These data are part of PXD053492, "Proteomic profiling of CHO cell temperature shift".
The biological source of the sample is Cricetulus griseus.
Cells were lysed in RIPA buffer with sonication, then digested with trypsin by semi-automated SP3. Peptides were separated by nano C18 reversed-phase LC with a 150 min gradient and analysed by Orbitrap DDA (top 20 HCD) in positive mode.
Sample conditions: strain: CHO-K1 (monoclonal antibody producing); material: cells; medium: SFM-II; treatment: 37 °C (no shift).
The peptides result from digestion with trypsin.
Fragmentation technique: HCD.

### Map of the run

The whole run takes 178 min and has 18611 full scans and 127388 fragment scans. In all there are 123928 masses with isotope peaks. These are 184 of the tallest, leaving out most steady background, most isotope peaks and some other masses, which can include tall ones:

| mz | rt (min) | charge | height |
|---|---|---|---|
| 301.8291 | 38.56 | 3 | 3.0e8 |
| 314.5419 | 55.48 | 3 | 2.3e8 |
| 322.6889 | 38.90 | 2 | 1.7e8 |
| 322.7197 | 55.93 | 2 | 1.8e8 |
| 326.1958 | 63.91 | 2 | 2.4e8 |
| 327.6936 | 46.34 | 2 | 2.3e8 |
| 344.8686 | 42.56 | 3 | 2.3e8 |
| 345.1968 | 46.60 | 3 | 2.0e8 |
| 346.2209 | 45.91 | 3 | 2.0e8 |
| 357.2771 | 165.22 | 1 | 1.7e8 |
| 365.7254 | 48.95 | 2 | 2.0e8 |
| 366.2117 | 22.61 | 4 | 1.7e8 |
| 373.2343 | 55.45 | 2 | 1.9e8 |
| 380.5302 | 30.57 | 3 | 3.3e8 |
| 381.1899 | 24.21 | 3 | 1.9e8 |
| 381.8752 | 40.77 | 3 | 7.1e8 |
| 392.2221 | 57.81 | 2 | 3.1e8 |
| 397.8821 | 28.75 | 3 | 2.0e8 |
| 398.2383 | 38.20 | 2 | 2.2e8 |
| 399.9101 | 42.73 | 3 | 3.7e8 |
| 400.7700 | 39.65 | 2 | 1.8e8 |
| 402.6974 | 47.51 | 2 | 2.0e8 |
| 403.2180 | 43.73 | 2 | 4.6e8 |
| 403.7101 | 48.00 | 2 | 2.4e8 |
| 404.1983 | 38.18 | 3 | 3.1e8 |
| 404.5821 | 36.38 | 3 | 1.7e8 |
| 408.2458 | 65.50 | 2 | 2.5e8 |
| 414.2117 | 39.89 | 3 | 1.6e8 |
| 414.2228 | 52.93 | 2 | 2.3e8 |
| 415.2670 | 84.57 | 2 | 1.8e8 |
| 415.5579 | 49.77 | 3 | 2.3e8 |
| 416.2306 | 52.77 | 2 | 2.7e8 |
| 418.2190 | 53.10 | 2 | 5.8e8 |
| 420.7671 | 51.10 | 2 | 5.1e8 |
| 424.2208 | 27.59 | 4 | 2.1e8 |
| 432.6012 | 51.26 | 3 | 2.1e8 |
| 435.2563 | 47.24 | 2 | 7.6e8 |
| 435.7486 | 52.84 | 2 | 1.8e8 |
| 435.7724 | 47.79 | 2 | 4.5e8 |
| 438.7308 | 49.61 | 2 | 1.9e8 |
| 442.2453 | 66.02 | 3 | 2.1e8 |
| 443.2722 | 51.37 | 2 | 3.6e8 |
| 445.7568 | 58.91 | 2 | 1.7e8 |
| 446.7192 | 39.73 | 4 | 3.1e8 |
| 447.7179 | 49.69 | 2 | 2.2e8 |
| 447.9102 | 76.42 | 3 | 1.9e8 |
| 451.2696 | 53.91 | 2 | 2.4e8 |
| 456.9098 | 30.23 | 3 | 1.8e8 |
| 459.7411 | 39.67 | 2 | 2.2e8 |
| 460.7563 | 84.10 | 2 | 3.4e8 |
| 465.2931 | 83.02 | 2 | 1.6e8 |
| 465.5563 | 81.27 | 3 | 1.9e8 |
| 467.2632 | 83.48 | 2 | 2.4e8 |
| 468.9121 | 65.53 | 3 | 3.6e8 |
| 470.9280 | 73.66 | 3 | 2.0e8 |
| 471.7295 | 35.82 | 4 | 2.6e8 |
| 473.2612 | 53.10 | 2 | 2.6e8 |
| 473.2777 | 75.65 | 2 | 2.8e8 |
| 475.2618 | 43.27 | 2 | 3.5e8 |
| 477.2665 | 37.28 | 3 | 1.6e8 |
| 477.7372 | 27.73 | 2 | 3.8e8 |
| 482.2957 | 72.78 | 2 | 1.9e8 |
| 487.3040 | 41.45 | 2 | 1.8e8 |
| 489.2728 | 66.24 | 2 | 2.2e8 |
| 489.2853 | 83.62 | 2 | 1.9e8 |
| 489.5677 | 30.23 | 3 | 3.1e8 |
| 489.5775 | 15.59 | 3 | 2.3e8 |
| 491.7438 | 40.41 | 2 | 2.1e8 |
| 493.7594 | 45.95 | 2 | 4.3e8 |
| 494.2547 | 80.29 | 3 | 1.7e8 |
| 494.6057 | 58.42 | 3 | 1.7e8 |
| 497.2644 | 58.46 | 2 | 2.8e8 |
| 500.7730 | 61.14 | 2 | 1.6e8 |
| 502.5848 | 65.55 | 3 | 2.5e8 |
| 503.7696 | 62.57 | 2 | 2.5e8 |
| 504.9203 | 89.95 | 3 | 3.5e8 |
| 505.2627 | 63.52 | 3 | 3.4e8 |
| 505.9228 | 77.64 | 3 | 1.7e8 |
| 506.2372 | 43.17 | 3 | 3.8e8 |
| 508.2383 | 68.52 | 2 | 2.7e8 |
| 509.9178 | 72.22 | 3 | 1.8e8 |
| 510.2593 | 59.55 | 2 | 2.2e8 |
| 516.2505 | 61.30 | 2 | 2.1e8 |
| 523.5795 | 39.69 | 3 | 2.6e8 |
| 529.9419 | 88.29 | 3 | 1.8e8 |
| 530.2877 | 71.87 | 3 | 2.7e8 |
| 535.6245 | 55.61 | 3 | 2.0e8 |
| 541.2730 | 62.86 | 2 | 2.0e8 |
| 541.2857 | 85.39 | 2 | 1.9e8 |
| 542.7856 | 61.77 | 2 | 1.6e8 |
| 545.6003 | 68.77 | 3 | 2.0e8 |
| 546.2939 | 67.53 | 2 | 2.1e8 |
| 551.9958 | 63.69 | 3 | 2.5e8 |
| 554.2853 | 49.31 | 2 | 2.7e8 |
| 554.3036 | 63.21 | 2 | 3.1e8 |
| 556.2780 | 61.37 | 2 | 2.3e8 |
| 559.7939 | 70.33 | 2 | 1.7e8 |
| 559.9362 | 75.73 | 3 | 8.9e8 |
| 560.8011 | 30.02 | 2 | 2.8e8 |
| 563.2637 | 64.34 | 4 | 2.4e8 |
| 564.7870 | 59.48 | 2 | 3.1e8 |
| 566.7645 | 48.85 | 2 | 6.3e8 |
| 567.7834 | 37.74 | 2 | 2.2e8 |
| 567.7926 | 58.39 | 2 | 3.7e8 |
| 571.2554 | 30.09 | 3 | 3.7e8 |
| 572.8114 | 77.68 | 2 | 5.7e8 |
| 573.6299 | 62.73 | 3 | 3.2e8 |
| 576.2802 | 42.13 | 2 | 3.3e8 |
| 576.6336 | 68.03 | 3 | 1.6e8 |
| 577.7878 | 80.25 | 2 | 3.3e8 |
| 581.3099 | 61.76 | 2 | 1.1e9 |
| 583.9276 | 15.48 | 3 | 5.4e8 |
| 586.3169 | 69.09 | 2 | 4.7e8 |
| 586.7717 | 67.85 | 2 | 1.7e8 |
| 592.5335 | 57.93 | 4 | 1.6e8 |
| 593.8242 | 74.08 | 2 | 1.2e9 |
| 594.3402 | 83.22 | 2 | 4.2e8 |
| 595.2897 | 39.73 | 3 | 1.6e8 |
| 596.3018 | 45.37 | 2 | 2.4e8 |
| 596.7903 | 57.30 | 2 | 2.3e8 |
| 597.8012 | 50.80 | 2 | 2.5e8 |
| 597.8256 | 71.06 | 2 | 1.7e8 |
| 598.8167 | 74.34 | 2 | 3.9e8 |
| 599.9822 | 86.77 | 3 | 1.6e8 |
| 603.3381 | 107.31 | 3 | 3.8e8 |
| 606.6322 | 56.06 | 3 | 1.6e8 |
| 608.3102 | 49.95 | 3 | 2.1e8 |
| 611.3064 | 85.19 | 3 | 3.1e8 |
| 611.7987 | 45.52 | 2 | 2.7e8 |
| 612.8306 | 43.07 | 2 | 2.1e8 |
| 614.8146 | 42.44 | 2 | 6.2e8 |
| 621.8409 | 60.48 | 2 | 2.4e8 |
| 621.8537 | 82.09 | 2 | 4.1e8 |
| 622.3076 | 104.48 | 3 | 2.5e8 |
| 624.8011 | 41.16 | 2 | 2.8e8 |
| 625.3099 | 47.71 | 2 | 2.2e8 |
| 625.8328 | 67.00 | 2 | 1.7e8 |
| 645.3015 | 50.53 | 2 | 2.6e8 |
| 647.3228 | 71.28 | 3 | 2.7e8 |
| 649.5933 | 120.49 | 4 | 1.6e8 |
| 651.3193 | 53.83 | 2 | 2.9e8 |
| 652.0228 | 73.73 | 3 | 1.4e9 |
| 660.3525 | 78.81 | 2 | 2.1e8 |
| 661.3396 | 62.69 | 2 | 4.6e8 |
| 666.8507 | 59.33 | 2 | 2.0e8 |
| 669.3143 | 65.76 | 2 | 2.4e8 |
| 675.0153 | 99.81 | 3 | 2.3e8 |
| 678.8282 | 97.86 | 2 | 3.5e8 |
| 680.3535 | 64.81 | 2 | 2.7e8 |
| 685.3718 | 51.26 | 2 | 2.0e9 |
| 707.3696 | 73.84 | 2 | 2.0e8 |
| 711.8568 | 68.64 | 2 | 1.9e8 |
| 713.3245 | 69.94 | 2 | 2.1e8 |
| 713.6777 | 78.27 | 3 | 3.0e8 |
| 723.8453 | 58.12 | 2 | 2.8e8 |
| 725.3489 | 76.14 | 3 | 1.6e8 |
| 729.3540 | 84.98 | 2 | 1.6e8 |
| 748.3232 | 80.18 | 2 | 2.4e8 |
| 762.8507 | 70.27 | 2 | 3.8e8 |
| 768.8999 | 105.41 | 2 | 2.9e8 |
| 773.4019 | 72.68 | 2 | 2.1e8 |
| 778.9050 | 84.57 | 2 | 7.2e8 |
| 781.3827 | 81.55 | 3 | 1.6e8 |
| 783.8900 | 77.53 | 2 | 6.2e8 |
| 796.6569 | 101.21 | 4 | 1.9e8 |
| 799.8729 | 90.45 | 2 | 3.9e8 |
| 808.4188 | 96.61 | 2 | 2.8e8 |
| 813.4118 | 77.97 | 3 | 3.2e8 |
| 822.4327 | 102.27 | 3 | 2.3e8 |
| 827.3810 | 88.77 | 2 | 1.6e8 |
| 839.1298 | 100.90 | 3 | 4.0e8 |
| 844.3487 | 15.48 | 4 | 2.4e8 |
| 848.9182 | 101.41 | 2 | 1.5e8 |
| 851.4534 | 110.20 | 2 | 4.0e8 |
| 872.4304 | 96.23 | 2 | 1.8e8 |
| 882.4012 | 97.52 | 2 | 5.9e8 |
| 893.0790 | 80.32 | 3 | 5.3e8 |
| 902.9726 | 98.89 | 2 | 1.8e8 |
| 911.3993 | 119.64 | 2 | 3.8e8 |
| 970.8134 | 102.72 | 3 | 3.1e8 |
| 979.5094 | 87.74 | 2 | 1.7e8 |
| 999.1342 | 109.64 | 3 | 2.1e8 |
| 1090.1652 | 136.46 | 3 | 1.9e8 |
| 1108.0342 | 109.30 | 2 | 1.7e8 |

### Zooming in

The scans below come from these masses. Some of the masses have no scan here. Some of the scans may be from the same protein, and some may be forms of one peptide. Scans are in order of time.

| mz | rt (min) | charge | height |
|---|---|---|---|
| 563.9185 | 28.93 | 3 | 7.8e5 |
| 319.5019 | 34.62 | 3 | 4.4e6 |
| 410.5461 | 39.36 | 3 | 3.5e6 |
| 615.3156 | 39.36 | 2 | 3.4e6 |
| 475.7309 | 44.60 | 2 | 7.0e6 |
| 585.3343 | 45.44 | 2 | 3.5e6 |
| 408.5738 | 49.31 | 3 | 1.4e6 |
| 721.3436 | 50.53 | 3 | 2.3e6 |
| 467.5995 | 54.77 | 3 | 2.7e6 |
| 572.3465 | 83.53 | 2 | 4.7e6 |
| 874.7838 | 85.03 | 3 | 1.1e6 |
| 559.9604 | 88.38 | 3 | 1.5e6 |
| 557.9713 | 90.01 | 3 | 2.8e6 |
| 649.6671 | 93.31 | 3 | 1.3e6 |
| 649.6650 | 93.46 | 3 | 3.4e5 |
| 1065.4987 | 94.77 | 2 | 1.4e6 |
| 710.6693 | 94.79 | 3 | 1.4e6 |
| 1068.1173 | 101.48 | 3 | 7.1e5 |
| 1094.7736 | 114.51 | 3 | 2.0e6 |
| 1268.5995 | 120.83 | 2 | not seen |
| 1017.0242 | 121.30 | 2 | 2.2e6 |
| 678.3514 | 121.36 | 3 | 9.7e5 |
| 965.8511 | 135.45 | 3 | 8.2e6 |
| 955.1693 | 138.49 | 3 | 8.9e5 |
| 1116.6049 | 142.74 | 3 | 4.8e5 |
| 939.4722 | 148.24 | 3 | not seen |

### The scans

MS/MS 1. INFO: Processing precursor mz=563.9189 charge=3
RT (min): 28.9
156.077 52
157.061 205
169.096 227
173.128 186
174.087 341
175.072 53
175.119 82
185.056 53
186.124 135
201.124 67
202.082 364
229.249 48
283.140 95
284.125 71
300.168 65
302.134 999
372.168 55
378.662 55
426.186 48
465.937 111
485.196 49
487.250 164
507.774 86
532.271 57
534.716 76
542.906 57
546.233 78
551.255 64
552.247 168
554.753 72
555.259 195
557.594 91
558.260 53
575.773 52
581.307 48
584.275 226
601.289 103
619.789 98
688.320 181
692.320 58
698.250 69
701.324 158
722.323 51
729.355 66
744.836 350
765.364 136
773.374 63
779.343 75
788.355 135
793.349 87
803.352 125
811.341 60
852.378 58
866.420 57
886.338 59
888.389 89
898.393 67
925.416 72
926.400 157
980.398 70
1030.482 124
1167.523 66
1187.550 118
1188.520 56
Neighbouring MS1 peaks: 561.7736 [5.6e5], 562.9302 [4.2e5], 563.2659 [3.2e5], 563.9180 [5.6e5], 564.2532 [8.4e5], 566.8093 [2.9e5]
Best match: NSSYAHGGLDSNGKPAD (99%)
Source protein: Ras GTPase-activating protein-binding protein 1 (G3bp1, A0A9J7JVX0)
Explained peaks: internal SS-H2O = 157.061, internal PA = 169.096, a2 = 174.087, internal SS = 175.072, b2-NH3 = 185.056, internal GK = 186.124, b2 = 202.082, y3-H2O = 284.125, internal NGK = 300.168, y3 = 302.134, internal YAH = 372.168, b8-H2O++ = 378.662, y5 = 487.250, y12++ = 584.275, y6 = 601.289, y13++ = 619.789, y7 = 688.320, y14-H2O++ = 692.320, y14++ = 701.324, y15++ = 744.836, y16-H2O++ = 779.343, y16++ = 788.355, y8 = 803.352, y11 = 1030.482, y12 = 1167.523

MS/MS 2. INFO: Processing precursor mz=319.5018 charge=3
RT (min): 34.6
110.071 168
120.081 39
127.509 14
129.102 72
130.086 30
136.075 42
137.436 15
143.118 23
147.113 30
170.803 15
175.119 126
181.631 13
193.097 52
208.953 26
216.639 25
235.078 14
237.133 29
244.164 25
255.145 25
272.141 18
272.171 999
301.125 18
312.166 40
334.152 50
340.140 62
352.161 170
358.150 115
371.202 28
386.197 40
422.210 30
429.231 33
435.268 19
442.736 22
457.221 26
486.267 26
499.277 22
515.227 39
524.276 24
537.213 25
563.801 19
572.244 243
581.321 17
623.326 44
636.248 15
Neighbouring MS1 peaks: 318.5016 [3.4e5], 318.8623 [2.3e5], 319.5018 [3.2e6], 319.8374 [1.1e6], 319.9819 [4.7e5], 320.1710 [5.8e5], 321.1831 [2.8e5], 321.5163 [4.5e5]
Best match: LGYHVDPR (99%)
Source protein: Large ribosomal subunit protein mL64 (Gadd45gip1, G3HCY3)
Explained peaks: immonium H = 110.071, immonium Y = 136.075, a2 = 143.118, y1 = 175.119, internal HV = 237.133, y2-NH3 = 255.145, y2 = 272.171, y5++ = 312.166, internal HVD = 352.161, internal GYH = 358.150, y7++ = 422.210, internal GYHV = 457.221, y4 = 486.267, internal YHVD = 515.227, y5 = 623.326

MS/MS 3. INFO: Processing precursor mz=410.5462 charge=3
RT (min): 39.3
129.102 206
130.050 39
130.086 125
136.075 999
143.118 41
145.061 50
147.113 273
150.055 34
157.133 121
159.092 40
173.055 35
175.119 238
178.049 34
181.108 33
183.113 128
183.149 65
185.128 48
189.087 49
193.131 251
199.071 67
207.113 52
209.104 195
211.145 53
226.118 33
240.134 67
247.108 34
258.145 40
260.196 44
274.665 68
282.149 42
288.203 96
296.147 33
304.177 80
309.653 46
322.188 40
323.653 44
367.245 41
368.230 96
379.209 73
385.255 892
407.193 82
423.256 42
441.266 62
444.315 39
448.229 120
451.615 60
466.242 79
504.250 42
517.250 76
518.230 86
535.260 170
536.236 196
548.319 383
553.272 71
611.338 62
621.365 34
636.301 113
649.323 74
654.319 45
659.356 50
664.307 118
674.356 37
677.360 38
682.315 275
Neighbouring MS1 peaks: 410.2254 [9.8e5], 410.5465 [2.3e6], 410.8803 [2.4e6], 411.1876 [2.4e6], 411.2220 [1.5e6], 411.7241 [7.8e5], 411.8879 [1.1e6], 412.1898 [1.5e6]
Best match: HALGSSEYPIR (99%)
Source protein: Galactokinase (Galk1, A0A3L7HBS5)
Explained peaks: immonium Y = 136.075, internal GS = 145.061, internal AL-CO = 157.133, y1 = 175.119, a2 = 181.108, internal PI-CO = 183.149, internal AL = 185.128, y3++ = 193.131, b2 = 209.104, internal PI = 211.145, internal LGS-H2O = 240.134, internal LGS = 258.145, y4++ = 274.665, y2 = 288.203, b3-H2O = 304.177, b3 = 322.188, y3-H2O = 367.245, y3-NH3 = 368.230, b4 = 379.209, y3 = 385.255, b5-H2O = 448.229, b5 = 466.242, b6-H2O = 535.260, y4 = 548.319, b6 = 553.272, a7 = 654.319, y5-H2O = 659.356, b7-H2O = 664.307, y5 = 677.360, b7 = 682.315

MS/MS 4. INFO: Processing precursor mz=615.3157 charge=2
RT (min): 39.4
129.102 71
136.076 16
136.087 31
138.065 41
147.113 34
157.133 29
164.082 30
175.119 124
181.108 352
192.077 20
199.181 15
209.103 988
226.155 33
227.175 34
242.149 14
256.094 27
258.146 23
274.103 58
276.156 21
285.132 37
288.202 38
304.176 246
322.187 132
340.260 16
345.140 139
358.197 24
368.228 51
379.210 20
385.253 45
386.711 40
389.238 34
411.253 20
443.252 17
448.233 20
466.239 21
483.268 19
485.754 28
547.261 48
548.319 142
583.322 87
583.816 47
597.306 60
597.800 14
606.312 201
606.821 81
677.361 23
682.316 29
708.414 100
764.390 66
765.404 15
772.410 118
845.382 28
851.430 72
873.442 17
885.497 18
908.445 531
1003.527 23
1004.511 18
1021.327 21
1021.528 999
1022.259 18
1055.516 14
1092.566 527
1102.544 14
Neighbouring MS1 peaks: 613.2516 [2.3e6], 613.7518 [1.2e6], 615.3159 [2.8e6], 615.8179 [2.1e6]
Same neutral mass as scan 3, at another charge and at about the same time. Shared peaks include that scan's b4, b5, b7, y1, y2, y3, y4 and y5.
Best match: HALGSSEYPIR (99%)
Source protein: Galactokinase (Galk1, A0A3L7HBS5)
Explained peaks: immonium Y = 136.076, y1 = 175.119, a2 = 181.108, b2 = 209.103, internal ALG = 242.149, internal LGS = 258.146, y2 = 288.202, b3-H2O = 304.176, b3 = 322.187, y3-NH3 = 368.228, b4 = 379.210, y3 = 385.253, b5-H2O = 448.233, b5 = 466.239, y4 = 548.319, prec-H2O++ = 606.312, y5 = 677.361, b7 = 682.316, y6 = 764.390, b8 = 845.382, y7 = 851.430, y8 = 908.445, y9-H2O = 1003.527, y9-NH3 = 1004.511, y9 = 1021.528, b10 = 1055.516, y10 = 1092.566

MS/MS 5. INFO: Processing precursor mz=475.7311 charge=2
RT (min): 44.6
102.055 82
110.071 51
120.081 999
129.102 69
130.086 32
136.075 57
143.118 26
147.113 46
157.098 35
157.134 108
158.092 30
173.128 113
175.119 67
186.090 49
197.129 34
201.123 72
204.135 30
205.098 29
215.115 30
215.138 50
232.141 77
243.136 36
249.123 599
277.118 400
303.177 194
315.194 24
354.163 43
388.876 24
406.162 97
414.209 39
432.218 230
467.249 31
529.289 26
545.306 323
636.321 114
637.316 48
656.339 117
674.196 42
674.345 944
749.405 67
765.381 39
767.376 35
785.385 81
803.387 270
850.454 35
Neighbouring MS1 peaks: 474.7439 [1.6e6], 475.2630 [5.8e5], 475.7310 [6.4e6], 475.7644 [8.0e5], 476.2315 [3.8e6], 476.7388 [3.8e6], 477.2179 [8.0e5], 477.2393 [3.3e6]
Best match: FEELEAGR (99%)
Source protein: Galactokinase (Galk1, A0A3L7HBS5)
Explained peaks: immonium E = 102.055, immonium F = 120.081, y1-NH3 = 158.092, y1 = 175.119, y2-NH3 = 215.115, y2 = 232.141, a2 = 249.123, b2 = 277.118, y3 = 303.177, b3 = 406.162, y4-H2O = 414.209, y4 = 432.218, y5 = 545.306, y6-H2O = 656.339, y6 = 674.345, y7-H2O = 785.385, y7 = 803.387

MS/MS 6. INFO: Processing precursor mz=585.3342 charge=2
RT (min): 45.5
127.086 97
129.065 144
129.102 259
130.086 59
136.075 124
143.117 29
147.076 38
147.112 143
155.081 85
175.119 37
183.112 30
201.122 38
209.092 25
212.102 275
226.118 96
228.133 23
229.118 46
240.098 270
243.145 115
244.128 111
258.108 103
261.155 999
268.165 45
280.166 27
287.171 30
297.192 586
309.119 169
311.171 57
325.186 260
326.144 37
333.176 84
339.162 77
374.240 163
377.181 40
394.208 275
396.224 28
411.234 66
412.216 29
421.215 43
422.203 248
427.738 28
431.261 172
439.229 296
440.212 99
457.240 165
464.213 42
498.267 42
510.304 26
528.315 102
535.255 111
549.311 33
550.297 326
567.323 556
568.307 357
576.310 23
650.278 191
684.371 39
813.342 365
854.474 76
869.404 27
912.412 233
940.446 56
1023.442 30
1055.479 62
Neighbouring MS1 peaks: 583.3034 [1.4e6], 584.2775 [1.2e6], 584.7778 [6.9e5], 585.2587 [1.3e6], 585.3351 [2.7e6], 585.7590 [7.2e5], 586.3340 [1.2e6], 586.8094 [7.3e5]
Best match: none found
Part of the spectrum fits: EQVYDAMGEK, 2+, precursor 585.26. Ions: y1 = 147.112, b2 = 258.108, y3 = 333.176, y5 = 535.255, y6 = 650.278, y7 = 813.342, y8 = 912.412

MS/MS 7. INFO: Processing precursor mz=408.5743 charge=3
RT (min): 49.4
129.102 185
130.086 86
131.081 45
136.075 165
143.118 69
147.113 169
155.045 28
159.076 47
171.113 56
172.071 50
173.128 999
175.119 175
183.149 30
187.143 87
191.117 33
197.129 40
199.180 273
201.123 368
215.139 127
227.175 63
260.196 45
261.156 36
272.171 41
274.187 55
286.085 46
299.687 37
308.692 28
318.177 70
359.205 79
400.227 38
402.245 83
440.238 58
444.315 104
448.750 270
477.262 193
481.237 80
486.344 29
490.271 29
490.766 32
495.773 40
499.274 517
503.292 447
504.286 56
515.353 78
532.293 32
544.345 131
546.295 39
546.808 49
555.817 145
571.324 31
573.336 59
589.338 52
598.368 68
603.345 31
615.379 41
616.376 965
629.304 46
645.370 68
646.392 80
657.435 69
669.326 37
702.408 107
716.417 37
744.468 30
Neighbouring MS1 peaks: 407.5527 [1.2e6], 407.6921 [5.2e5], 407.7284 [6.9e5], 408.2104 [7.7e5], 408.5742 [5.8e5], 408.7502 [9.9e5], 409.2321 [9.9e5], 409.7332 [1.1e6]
Best match: IITPLEERPR (99%)
Source protein: SH3 domain-containing protein 19 (Sh3d19, A0A9J7F3Y8)
Explained peaks: y1 = 175.119, a2 = 199.180, b2 = 227.175, y2 = 272.171, y6++ = 400.227, y7-NH3++ = 440.238, y7++ = 448.750, y8-H2O++ = 490.271, y8-NH3++ = 490.766, y8++ = 499.274, y9-H2O++ = 546.808, y9++ = 555.817, y5-NH3 = 669.326

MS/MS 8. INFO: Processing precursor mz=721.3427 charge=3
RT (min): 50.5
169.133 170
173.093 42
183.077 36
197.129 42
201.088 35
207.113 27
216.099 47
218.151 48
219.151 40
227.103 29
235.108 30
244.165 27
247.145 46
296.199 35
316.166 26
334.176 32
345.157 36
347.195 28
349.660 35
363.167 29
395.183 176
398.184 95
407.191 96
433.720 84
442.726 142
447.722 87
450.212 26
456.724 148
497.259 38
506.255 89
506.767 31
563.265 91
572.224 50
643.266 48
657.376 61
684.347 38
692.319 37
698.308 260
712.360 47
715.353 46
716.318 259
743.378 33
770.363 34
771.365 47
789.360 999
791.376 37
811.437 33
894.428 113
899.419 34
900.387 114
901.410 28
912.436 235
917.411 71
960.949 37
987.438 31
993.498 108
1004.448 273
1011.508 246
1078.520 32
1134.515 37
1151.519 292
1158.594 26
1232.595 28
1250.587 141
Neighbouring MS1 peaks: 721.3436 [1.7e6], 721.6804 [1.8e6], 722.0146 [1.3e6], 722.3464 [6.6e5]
Best match: EASDKGQPVVFSQPESEEAK (99%)
Source protein: Iron-sulfur cluster transfer protein NUBPL (LOC100760955, A0A8C2LGH1)
Explained peaks: internal PV-CO = 169.133, a2 = 173.093, b2-H2O = 183.077, internal PV = 197.129, b2 = 201.088, internal FS-CO = 207.113, internal SQ = 216.099, y2 = 218.151, internal VF-CO = 219.151, internal PE = 227.103, internal FS = 235.108, internal VF = 247.145, internal VFS-H2O = 316.166, internal VFS = 334.176, internal FSQ-H2O = 345.157, y3 = 347.195, b7-H2O++ = 349.660, internal FSQ = 363.167, y7++ = 395.183, b8-H2O++ = 398.184, b8++ = 407.191, b9-H2O++ = 447.722, y8-H2O++ = 450.212, b9++ = 456.724, b10-H2O++ = 497.259, b10++ = 506.255, y5 = 563.265, y6 = 692.319, b7-H2O = 698.308, prec-H2O+++ = 715.353, b7 = 716.318, y7-H2O = 771.365, y7 = 789.360, b15-H2O++ = 791.376, b9-H2O = 894.428, y8-H2O = 899.419, y8-NH3 = 900.387, b9 = 912.436, y8 = 917.411, y9-NH3 = 987.438, b10-H2O = 993.498, y9 = 1004.448, b10 = 1011.508, y10-NH3 = 1134.515, y10 = 1151.519, b11 = 1158.594, y11-H2O = 1232.595, y11 = 1250.587

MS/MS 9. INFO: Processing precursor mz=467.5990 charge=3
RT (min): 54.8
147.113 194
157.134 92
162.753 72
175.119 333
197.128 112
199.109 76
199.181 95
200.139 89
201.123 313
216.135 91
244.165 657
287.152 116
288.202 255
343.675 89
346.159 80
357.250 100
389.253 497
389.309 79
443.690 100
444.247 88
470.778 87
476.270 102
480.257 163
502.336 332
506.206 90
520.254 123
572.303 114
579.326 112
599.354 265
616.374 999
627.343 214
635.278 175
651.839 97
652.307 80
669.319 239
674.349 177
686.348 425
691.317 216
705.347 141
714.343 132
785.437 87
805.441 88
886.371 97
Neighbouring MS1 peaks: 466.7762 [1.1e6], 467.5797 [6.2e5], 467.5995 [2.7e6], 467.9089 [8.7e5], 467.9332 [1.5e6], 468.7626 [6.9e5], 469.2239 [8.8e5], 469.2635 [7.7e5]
Best match: SKDLQNVNITLR (99%)
Source protein: Prohibitin (Phb, G3HJP6)
Explained peaks: y1 = 175.119, b2-NH3 = 199.109, b2 = 216.135, y2 = 288.202, b6++ = 343.675, y3 = 389.253, b4 = 444.247, y4 = 502.336, b5 = 572.303, y5-NH3 = 599.354, y5 = 616.374, b6-NH3 = 669.319, b6 = 686.348

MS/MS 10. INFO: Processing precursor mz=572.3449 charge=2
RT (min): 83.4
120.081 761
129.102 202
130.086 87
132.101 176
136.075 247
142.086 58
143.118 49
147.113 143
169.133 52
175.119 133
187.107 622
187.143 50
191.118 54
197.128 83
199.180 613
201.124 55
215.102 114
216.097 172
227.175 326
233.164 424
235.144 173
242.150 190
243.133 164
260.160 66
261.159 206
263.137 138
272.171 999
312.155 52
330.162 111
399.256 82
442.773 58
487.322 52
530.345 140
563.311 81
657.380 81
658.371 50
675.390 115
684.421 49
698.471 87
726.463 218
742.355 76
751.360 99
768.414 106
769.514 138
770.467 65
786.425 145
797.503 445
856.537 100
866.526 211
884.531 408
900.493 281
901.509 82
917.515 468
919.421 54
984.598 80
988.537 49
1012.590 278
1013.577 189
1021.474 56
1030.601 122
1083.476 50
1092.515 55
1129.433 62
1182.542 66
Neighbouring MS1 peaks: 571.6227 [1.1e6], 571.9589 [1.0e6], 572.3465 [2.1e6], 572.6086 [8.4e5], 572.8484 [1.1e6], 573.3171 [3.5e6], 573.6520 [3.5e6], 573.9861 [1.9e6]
Best match: ILFRPVASQL (99%)
Source protein: Prohibitin (Phb, G3HJP6)
Explained peaks: immonium F = 120.081, y1 = 132.101, internal PV-CO = 169.133, internal PV = 197.128, a2 = 199.180, internal SQ = 216.097, b2 = 227.175, internal LF-CO = 233.164, y2-H2O = 242.150, y2-NH3 = 243.133, y2 = 260.160, internal LF = 261.159, y3-NH3 = 330.162, b7++ = 399.256, b8++ = 442.773, b4 = 530.345, a6 = 698.471, b6 = 726.463, b7 = 797.503, a8 = 856.537, b8-H2O = 866.526, b8 = 884.531, y8-NH3 = 900.493, y8 = 917.515, a9 = 984.598, b9 = 1012.590, y9-NH3 = 1013.577, y9 = 1030.601

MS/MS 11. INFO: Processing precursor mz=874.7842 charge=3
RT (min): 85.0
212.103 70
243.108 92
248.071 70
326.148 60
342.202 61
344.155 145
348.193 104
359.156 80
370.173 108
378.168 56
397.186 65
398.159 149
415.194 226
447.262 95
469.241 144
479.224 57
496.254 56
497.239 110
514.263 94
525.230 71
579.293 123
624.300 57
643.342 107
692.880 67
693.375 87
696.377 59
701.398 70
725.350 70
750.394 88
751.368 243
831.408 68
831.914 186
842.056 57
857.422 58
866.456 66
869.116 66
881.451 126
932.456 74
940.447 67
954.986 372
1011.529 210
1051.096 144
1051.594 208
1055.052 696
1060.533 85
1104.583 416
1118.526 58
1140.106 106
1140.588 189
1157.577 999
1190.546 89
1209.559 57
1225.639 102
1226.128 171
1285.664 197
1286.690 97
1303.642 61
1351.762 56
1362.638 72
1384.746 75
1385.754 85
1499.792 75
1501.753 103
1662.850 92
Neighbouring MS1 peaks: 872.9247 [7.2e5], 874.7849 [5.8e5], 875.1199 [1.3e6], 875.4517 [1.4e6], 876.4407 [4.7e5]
Best match: ATGNAVSIFVYDVKPGAEEQTQVAK (99%)
Source protein: N-terminal kinase-like protein (Scyl1, G3IGT2)
Explained peaks: b3-H2O = 212.103, internal GNA = 243.108, b4-H2O = 326.148, b4 = 344.155, internal SIF = 348.193, internal EQT = 359.156, internal VYD = 378.168, b5-H2O = 397.186, b5-NH3 = 398.159, b5 = 415.194, internal VSIF = 447.262, b6-H2O = 496.254, b6-NH3 = 497.239, b6 = 514.263, y11++ = 579.293, y12++ = 643.342, y13++ = 692.880, y13++ M+1 = 693.375, b8-H2O = 696.377, y14++ = 750.394, y15++ = 831.914, prec-NH3+++ = 869.116, y16++ = 881.451, y8 = 932.456, y17++ = 954.986, y18++ = 1011.529, y19++ = 1055.052, y10 = 1060.533, y20++ = 1104.583, y21++ = 1140.106, y11 = 1157.577, y23++ = 1225.639, y12 = 1285.664, y13 = 1384.746, y13 M+1 = 1385.754, y14 = 1499.792, y15 = 1662.850

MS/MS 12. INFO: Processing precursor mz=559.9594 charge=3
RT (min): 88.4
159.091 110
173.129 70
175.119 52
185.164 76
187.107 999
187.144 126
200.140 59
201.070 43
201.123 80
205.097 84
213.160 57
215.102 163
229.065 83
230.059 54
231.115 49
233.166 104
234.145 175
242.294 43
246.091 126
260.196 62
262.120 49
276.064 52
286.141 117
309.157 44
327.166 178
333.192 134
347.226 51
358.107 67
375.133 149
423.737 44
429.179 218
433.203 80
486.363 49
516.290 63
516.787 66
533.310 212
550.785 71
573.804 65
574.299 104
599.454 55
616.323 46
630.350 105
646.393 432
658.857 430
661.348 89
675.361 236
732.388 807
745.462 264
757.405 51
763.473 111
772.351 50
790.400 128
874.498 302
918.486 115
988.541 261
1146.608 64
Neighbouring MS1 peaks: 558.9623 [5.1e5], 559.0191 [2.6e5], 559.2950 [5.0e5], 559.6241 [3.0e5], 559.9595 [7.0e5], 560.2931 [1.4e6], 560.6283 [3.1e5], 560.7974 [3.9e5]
Best match: DVFGLDLKENEALSK (99%)
Source protein: ATP-dependent RNA helicase (Ddx10, G3HFP5)
Explained peaks: a2 = 187.107, y4-NH3++ = 201.123, internal FG = 205.097, b2 = 215.102, y2 = 234.145, internal GLD = 286.141, y3 = 347.226, y9++ = 516.290, y9++ M+1 = 516.787, y10++ = 573.804, y11++ = 630.350, y12++ = 658.857, y6 = 661.348, y13++ = 732.388, y7 = 790.400, y8 = 918.486, y10 = 1146.608
Probable co-eluting peptide: MNEVISLWK, 2+, precursor 560.30. Ions: b2 = 246.091, y2 = 333.192, b3 = 375.133, y4 = 533.310, y5 = 646.393, y6 = 745.462, y7 = 874.498, y8 = 988.541

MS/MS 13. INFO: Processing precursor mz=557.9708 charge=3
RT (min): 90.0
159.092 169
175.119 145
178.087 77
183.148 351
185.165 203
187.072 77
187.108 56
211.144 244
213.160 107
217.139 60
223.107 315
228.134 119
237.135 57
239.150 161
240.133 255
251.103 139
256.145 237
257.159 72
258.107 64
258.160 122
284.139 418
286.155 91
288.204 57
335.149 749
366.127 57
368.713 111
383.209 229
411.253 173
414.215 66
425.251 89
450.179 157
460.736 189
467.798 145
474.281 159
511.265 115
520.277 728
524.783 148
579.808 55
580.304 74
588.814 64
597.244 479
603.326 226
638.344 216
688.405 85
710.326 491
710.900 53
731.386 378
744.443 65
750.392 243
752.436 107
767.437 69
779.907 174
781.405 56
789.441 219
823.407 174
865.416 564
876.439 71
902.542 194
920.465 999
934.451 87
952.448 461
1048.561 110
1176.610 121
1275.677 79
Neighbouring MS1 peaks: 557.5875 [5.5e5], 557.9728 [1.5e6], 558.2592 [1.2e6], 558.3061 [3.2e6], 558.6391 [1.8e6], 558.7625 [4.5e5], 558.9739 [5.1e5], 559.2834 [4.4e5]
Best match: IPWVQKPIIFDC(cam)R (99%)
Source protein: Prohibitin (Phb, G3HJP6)
Explained peaks: immonium W = 159.092, y1 = 175.119, a2 = 183.148, b2 = 211.144, internal VQ = 228.134, internal PW-CO = 256.145, internal QK = 257.159, internal WV-CO = 258.160, internal PW = 284.139, internal WV = 286.155, y2 = 335.149, internal PWV = 383.209, internal WVQ = 414.215, b7++ = 425.251, y3 = 450.179, y7++ = 460.736, internal PWVQ = 511.265, y12+++ = 520.277, y8++ = 524.783, y9-H2O++ = 579.808, y9-NH3++ = 580.304, y9++ = 588.814, y4 = 597.244, y10++ = 638.344, y5 = 710.326, y11++ = 731.386, b6 = 752.436, y12++ = 779.907, y6 = 823.407, y7 = 920.465, y8 = 1048.561, y9 = 1176.610, y10 = 1275.677

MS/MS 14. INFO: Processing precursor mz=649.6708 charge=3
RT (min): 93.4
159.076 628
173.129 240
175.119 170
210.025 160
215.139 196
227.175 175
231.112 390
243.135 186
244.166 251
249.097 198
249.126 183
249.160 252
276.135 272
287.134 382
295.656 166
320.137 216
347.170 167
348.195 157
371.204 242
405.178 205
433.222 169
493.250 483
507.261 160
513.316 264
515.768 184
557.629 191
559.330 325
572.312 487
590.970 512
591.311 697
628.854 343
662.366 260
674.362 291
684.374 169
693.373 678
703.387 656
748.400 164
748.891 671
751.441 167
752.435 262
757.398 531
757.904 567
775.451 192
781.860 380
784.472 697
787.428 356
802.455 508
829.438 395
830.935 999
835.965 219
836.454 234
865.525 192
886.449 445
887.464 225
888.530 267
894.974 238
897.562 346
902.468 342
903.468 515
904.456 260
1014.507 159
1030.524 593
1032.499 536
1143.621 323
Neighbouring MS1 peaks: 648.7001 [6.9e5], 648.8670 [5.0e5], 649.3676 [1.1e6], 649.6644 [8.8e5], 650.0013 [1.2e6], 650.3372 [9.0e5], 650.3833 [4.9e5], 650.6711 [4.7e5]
Best match: SAQFQELLQDLDKQQR (99%)
Source protein: Large ribosomal subunit protein mL64 (Gadd45gip1, G3HCY3)
Explained peaks: b2 = 159.076, y1 = 175.119, b3 = 287.134, internal AQF = 347.170, internal FQE = 405.178, y8-NH3++ = 507.261, y8++ = 515.768, y4 = 559.330, y9++ = 572.312, y10++ = 628.854, y5 = 674.362, y11-H2O++ = 684.374, y11++ = 693.373, y12-H2O++ = 748.400, y12-NH3++ = 748.891, y12++ = 757.398, y12++ M+1 = 757.904, y6 = 787.428, y13++ = 830.935, y14-NH3++ = 886.449, y14++ = 894.974, y7 = 902.468, y8 = 1030.524, y9 = 1143.621

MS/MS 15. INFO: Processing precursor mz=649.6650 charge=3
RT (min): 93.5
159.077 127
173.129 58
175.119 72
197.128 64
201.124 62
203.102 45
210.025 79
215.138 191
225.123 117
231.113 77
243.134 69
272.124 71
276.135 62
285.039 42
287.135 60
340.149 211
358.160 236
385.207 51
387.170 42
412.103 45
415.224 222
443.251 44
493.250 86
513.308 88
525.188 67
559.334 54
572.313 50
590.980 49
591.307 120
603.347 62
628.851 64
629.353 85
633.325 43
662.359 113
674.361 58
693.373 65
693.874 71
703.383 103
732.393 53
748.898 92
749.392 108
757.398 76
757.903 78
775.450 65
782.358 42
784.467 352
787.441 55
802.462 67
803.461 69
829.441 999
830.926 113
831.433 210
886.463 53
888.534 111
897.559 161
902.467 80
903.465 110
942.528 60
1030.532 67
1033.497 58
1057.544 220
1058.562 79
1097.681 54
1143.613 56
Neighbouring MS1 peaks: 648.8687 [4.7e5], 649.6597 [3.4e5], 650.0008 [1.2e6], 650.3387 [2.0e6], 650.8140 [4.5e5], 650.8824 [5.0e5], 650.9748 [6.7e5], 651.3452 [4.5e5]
Same precursor as scan 14 and at about the same time. The peaks in common include scan 14's y7, y8, y9, y9++, y10++, y11++, y12++ and y13++.
Best match: SAQFQELLQDLDKQQR (99%)
Source protein: Large ribosomal subunit protein mL64 (Gadd45gip1, G3HCY3)
Explained peaks: b2 = 159.077, y1 = 175.119, b3 = 287.135, y4 = 559.334, y9++ = 572.313, y10++ = 628.851, y10++ M+1 = 629.353, y5 = 674.361, y11++ = 693.373, y11++ M+1 = 693.874, y12-NH3++ = 748.898, y12++ = 757.398, y12++ M+1 = 757.903, y6 = 787.441, y13++ = 830.926, y13++ M+1 = 831.433, y14-NH3++ = 886.463, y7 = 902.467, y8 = 1030.532, y9 = 1143.613
Probable co-eluting peptide: ELDLPEELVSR, 2+, precursor 650.34. Ions: b2 = 243.134, b3 = 358.160, y5 = 603.347, y6 = 732.393, y7 = 829.441, y8 = 942.528

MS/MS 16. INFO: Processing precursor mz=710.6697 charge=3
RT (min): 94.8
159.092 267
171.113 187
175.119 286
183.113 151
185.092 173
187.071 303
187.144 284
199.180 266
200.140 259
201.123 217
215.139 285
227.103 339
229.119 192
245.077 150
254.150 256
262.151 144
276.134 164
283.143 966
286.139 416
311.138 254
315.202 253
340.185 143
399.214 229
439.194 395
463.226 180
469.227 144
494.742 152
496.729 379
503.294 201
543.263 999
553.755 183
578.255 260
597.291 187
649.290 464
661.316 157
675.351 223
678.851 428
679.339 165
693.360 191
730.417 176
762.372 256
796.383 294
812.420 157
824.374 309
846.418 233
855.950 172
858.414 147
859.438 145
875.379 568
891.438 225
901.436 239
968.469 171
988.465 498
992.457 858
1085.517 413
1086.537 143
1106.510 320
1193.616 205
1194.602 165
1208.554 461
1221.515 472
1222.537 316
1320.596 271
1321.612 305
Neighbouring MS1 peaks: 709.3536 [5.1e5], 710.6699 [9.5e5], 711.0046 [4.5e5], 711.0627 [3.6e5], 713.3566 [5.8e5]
Best match: GIPELEQYDPPELADNSSR (99%)
Source protein: N-terminal kinase-like protein (Scyl1, G3IGT2)
Explained peaks: b2 = 171.113, y1 = 175.119, y2 = 262.151, internal IPE = 340.185, y4 = 463.226, internal PELE = 469.227, y9++ = 494.742, y10++ = 543.263, y5 = 578.255, internal PELEQ = 597.291, y6 = 649.290, y7 = 762.372, y9 = 988.465, y10 = 1085.517

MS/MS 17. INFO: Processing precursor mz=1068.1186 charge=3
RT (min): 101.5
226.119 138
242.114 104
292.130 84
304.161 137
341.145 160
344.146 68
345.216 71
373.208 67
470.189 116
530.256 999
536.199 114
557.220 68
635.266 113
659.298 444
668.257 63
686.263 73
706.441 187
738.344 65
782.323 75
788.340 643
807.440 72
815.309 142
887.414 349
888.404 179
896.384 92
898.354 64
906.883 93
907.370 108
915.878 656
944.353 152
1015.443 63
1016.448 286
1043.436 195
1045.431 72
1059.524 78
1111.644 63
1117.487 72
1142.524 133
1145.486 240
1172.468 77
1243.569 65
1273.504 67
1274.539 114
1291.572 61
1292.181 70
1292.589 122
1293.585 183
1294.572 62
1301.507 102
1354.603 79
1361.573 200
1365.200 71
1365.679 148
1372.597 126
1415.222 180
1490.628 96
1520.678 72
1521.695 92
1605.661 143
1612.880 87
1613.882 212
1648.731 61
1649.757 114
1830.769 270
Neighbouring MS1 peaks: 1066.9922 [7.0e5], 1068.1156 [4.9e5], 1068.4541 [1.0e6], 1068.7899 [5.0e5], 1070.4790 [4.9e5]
Best match: YQDEVFGGFVTEPQDESEEEVEEPEER (99%)
Source protein: Ras GTPase-activating protein-binding protein 1 (G3bp1, A0A9J7JVX0)
Explained peaks: internal PQ = 226.119, b2 = 292.130, y2 = 304.161, internal PQD = 341.145, internal DEV = 344.146, internal EPQD = 470.189, y4 = 530.256, b4 = 536.199, internal PQDES = 557.220, b5 = 635.266, y5 = 659.298, internal PQDESE = 686.263, b6 = 782.323, y6 = 788.340, y7 = 887.414, b8 = 896.384, y15-H2O++ = 906.883, y15-NH3++ = 907.370, y15++ = 915.878, y8 = 1016.448, b9 = 1043.436, b10 = 1142.524, y9 = 1145.486, b11 = 1243.569, y10 = 1274.539, b12-H2O = 1354.603, y11 = 1361.573, b12 = 1372.597, y12 = 1490.628, y13 = 1605.661, y15 = 1830.769

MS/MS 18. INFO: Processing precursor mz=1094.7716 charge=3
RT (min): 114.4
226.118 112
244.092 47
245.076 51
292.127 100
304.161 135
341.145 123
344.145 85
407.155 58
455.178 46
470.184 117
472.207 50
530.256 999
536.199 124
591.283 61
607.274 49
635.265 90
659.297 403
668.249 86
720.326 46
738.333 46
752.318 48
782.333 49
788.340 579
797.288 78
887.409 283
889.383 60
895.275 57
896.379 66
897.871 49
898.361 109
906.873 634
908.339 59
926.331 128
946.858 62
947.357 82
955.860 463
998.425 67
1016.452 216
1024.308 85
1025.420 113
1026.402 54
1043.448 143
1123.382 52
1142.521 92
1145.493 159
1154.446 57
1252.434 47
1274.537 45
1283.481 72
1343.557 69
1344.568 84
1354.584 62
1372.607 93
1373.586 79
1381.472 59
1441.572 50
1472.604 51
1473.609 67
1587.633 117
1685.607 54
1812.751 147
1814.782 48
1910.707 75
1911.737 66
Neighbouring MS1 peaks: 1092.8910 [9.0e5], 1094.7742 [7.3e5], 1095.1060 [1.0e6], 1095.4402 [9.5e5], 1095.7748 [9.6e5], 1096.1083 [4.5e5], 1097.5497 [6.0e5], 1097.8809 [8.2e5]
Compared with scan 17, this peptide measures about 79.96 Da heavier. Recurring here: scan 17's y2, y4, y5, y6, y7, y8, y9 and y10. Shifted by that mass, divided by the ion's charge: scan 17's y13 to 1685.607, y15 to 1910.707, y15++ to 955.860.
Best match: YQDEVFGGFVTEPQDES(ph)EEEVEEPEER (99%)
Source protein: Ras GTPase-activating protein-binding protein 1 (G3bp1, A0A9J7JVX0)
Explained peaks: internal PQ = 226.118, internal QD = 244.092, internal DE = 245.076, b2 = 292.127, y2 = 304.161, internal PQD = 341.145, internal DEV = 344.145, b3 = 407.155, internal EPQD = 470.184, y4 = 530.256, b4 = 536.199, a5 = 607.274, b5 = 635.265, y5 = 659.297, b6 = 782.333, y6 = 788.340, y7 = 887.409, b8 = 896.379, y15-H3PO4++ = 906.873, y15-H2O++ = 946.858, y15-NH3++ = 947.357, y15++ = 955.860, y8 = 1016.452, b9 = 1043.448, b10 = 1142.521, y9 = 1145.493, y10 = 1274.537, y11-H3PO4 = 1343.557, y11-H3PO4 M+1 = 1344.568, b12-H2O = 1354.584, b12 = 1372.607, y12-H3PO4 = 1472.604, y12-H3PO4 M+1 = 1473.609, y13-H3PO4 = 1587.633, y13 = 1685.607, y15-H3PO4 = 1812.751, y15 = 1910.707

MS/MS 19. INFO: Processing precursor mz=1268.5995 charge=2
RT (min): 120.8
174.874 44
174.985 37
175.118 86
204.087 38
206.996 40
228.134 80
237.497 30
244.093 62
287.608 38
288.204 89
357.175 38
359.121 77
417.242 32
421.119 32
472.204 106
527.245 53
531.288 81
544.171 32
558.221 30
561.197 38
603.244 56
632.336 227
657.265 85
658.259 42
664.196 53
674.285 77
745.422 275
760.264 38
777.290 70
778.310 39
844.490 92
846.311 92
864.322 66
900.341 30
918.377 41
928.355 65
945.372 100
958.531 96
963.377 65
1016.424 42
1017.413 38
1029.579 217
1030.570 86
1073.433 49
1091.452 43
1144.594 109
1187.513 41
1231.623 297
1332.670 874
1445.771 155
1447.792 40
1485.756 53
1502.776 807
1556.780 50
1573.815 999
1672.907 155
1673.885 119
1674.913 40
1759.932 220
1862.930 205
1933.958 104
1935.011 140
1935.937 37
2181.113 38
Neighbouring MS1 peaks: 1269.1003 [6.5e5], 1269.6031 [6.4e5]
Best match: LNEDMACSVAGITSDANVLTNELR (99%)
Source protein: Proteasome subunit alpha type (Psma4, G3H0C2)
Explained peaks: y1 = 175.118, b2 = 228.134, internal NE = 244.093, y2 = 288.204, b3 = 357.175, internal NED = 359.121, y3 = 417.242, internal DMAC = 421.119, b4 = 472.204, y4 = 531.288, b5 = 603.244, y5 = 632.336, b6-NH3 = 657.265, b6 = 674.285, y6 = 745.422, b7-NH3 = 760.264, b7 = 777.290, y7 = 844.490, b8-H2O = 846.311, b8 = 864.322, b9-H2O = 945.372, y8 = 958.531, b9 = 963.377, b10-H2O = 1016.424, b10-NH3 = 1017.413, y9 = 1029.579, b11-H2O = 1073.433, b11 = 1091.452, y10 = 1144.594, b12-NH3 = 1187.513, y11 = 1231.623, y12 = 1332.670, y13 = 1445.771, y14-NH3 = 1485.756, y14 = 1502.776, y15-NH3 = 1556.780, y15 = 1573.815, y16 = 1672.907, y17 = 1759.932, y18 = 1862.930, y19 = 1933.958

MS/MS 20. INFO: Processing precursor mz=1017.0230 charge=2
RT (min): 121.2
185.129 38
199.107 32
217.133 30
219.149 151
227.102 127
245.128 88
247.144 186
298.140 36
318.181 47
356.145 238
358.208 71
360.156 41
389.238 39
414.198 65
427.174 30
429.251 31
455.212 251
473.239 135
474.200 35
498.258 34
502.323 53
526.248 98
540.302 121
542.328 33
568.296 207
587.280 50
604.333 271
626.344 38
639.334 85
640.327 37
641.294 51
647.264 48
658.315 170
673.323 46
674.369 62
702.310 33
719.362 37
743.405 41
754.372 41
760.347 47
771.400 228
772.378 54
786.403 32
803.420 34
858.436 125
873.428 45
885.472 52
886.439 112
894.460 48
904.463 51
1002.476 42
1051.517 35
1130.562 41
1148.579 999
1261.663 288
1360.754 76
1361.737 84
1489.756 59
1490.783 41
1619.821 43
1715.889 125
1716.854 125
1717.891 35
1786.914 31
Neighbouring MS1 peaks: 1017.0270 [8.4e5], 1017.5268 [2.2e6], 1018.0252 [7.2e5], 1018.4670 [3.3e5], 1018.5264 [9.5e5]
Best match: FVAPEEVLPFTEGDILEK (99%)
Source protein: Translation initiation factor eIF2B subunit beta (Eif2b2, A0A8C2MKR7)
Explained peaks: internal PE-CO = 199.107, internal PF-CO = 217.133, a2 = 219.149, internal PE = 227.102, internal PF = 245.128, b2 = 247.144, internal APE = 298.140, b3 = 318.181, internal PEE = 356.145, y3 = 389.238, internal PEEV = 455.212, y4 = 502.323, internal PEEVL = 568.296, internal PFTEGD = 647.264, b6 = 673.323, y6 = 674.369, b7-H2O = 754.372, b7 = 772.378, y7-NH3 = 786.403, y7 = 803.420, y15++ = 858.436, b8 = 885.472, y8-H2O = 886.439, y8 = 904.463, y9 = 1051.517, y10-H2O = 1130.562, y10 = 1148.579, y11 = 1261.663, y12 = 1360.754, y13 = 1489.756, y15 = 1715.889, y16 = 1786.914

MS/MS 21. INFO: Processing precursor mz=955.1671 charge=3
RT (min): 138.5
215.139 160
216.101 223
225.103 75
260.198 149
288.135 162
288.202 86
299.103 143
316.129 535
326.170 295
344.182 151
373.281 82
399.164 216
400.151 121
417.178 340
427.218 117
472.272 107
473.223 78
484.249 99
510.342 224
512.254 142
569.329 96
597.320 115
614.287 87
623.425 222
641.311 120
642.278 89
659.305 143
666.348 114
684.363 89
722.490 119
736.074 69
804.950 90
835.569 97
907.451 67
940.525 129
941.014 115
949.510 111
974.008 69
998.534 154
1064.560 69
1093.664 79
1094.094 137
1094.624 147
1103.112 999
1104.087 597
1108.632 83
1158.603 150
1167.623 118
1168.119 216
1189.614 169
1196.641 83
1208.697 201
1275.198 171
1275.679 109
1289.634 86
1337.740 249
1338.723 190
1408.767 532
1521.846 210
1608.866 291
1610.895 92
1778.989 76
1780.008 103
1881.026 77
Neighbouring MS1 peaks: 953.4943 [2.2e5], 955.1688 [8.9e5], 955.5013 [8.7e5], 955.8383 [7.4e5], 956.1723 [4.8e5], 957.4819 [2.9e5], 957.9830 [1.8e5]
Best match: WETLEPLDTGLSLAEDEELVLHLLK (99%)
Source protein: ATP-dependent RNA helicase (Ddx10, G3HFP5)
Explained peaks: internal TL = 215.139, y2 = 260.198, a2 = 288.135, b2 = 316.129, internal PLD = 326.170, internal ETL = 344.182, y3 = 373.281, b3-H2O = 399.164, b3 = 417.178, internal PLDT = 427.218, internal ETLE = 473.223, y4 = 510.342, b4-H2O = 512.254, y5 = 623.425, b5 = 659.305, y6 = 722.490, y14++ = 804.950, y7 = 835.569, y17++ = 940.525, prec-NH3+++ = 949.510, y9 = 1093.664, y20-H2O++ = 1094.094, y20++ = 1103.112, y21-H2O++ = 1158.603, y21++ = 1167.623, y21++ M+1 = 1168.119, y10 = 1208.697, y11 = 1337.740, y12 = 1408.767, y13 = 1521.846, y14 = 1608.866, y16 = 1778.989, y16 M+1 = 1780.008

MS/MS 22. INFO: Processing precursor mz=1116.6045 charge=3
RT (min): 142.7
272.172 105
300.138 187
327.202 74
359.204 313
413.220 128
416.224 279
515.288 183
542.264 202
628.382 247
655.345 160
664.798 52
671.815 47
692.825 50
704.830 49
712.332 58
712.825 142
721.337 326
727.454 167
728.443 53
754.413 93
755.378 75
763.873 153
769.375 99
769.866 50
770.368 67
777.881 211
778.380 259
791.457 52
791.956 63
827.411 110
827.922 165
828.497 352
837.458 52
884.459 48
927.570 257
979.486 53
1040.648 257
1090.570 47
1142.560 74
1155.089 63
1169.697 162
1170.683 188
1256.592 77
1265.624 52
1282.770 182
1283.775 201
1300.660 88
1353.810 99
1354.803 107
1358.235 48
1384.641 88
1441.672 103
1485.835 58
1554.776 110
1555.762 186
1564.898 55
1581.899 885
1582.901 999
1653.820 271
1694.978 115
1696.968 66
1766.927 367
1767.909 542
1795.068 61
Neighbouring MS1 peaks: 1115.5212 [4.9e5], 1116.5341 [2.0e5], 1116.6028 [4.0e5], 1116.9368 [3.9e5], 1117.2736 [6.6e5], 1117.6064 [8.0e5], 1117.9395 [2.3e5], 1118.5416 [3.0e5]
Best match: VNLIGEHTDYNQGLVLPMALELVTVLVGSPR (99%)
Source protein: Galactokinase (Galk1, A0A3L7HBS5)
Explained peaks: y2 = 272.172, internal PMA = 300.138, b3 = 327.202, y3 = 359.204, internal LPMA = 413.220, y4 = 416.224, y5 = 515.288, internal PMALE = 542.264, y6 = 628.382, internal PMALEL = 655.345, b12++ = 692.825, b13-H2O++ = 712.332, b13-NH3++ = 712.825, b13++ = 721.337, y7 = 727.454, b14-NH3++ = 769.375, b14++ = 777.881, b14++ M+1 = 778.380, y15++ = 791.457, y15++ M+1 = 791.956, b15++ = 827.411, y8 = 828.497, y9 = 927.570, b9 = 979.486, y10 = 1040.648, b10 = 1142.560, y11 = 1169.697, b11 = 1256.592, y12 = 1282.770, y12 M+1 = 1283.775, y13 = 1353.810, y13 M+1 = 1354.803, b12 = 1384.641, b13 = 1441.672, b14 = 1554.776, y15-NH3 = 1564.898, y15 = 1581.899, y15 M+1 = 1582.901, b15 = 1653.820, y16 = 1694.978, b16 = 1766.927

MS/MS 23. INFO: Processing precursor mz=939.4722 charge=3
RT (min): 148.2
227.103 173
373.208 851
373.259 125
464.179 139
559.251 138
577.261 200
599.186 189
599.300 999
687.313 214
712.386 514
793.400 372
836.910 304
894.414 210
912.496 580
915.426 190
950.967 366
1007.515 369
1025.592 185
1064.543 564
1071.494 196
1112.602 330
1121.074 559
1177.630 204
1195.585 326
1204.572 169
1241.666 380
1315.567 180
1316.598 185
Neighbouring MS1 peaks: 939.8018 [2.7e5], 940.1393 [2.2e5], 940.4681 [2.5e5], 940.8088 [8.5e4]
Best match: LC(cam)ANDILDGVDEFIESISLLPEPEK (90%)
Source protein: WD repeat-containing protein 59 (I79_017876, G3I375)
Explained peaks: internal PE = 227.103, y3 = 373.208, y5 = 599.300, b6 = 687.313, y6 = 712.386, y8 = 912.496, b8 = 915.426, y9 = 1025.592, b10 = 1071.494, y10 = 1112.602, y11 = 1241.666, b12 = 1315.567

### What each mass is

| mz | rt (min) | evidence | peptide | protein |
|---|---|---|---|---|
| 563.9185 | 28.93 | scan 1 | NSSYAHGGLDSNGKPAD | G3bp1 |
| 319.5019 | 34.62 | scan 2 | LGYHVDPR | Gadd45gip1 |
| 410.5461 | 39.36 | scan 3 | HALGSSEYPIR | Galk1 |
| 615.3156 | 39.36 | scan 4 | HALGSSEYPIR | Galk1 |
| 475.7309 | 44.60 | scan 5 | FEELEAGR | Galk1 |
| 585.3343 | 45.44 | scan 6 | unknown | - |
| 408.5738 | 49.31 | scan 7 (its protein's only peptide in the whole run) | IITPLEERPR | Sh3d19 (rests on one peptide) |
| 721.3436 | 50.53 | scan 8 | EASDKGQPVVFSQPESEEAK | Iron-sulfur cluster transfer protein NUBPL (A0A8C2LGH1) |
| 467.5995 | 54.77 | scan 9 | SKDLQNVNITLR | Phb |
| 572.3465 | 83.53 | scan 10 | ILFRPVASQL | Phb |
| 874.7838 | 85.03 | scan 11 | ATGNAVSIFVYDVKPGAEEQTQVAK | Scyl1 |
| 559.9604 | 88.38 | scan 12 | DVFGLDLKENEALSK | Ddx10 |
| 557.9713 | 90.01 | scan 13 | IPWVQKPIIFDC(cam)R | Phb |
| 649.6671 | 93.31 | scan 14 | SAQFQELLQDLDKQQR | Gadd45gip1 |
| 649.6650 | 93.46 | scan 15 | SAQFQELLQDLDKQQR | Gadd45gip1 |
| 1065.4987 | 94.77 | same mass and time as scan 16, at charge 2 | GIPELEQYDPPELADNSSR | Scyl1 |
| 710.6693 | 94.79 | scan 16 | GIPELEQYDPPELADNSSR | Scyl1 |
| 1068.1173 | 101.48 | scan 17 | YQDEVFGGFVTEPQDESEEEVEEPEER | G3bp1 |
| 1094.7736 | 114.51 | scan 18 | YQDEVFGGFVTEPQDES(ph)EEEVEEPEER | G3bp1 |
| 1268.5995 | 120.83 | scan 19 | LNEDMACSVAGITSDANVLTNELR | Psma4 |
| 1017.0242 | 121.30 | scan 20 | FVAPEEVLPFTEGDILEK | Eif2b2 |
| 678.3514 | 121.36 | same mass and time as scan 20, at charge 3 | FVAPEEVLPFTEGDILEK | Eif2b2 |
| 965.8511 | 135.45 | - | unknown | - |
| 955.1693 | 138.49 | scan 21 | WETLEPLDTGLSLAEDEELVLHLLK | Ddx10 |
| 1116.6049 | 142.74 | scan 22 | VNLIGEHTDYNQGLVLPMALELVTVLVGSPR | Galk1 |
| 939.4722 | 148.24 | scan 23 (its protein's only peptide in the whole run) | LC(cam)ANDILDGVDEFIESISLLPEPEK | WD repeat-containing protein 59 (G3I375) (rests on one peptide) |

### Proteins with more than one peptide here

- Scans 1, 17 and 18: 2 peptides of Ras GTPase-activating protein-binding protein 1 (G3bp1, A0A9J7JVX0). These scans cover residues 37-53 and 133-159 of its 465 residues.
- Scans 2, 14 and 15: 2 peptides of Large ribosomal subunit protein mL64 (Gadd45gip1, G3HCY3). These scans cover residues 164-187 of its 222 residues.
- Scans 3, 4, 5 and 22: 3 peptides of Galactokinase (Galk1, A0A3L7HBS5). These scans cover residues 38-68, 229-239 and 260-267 of its 392 residues.
- Scans 9, 10 and 13: 3 peptides of Prohibitin (Phb, G3HJP6). These scans cover residues 58-70 and 82-103 of its 272 residues.
- Scans 11 and 16: 2 peptides of N-terminal kinase-like protein (Scyl1, G3IGT2). These scans cover residues 38-62 and 177-195 of its 805 residues.
- Scans 12 and 21: 2 peptides of ATP-dependent RNA helicase (Ddx10, G3HFP5). These scans cover residues 645-659 and 850-874 of its 877 residues.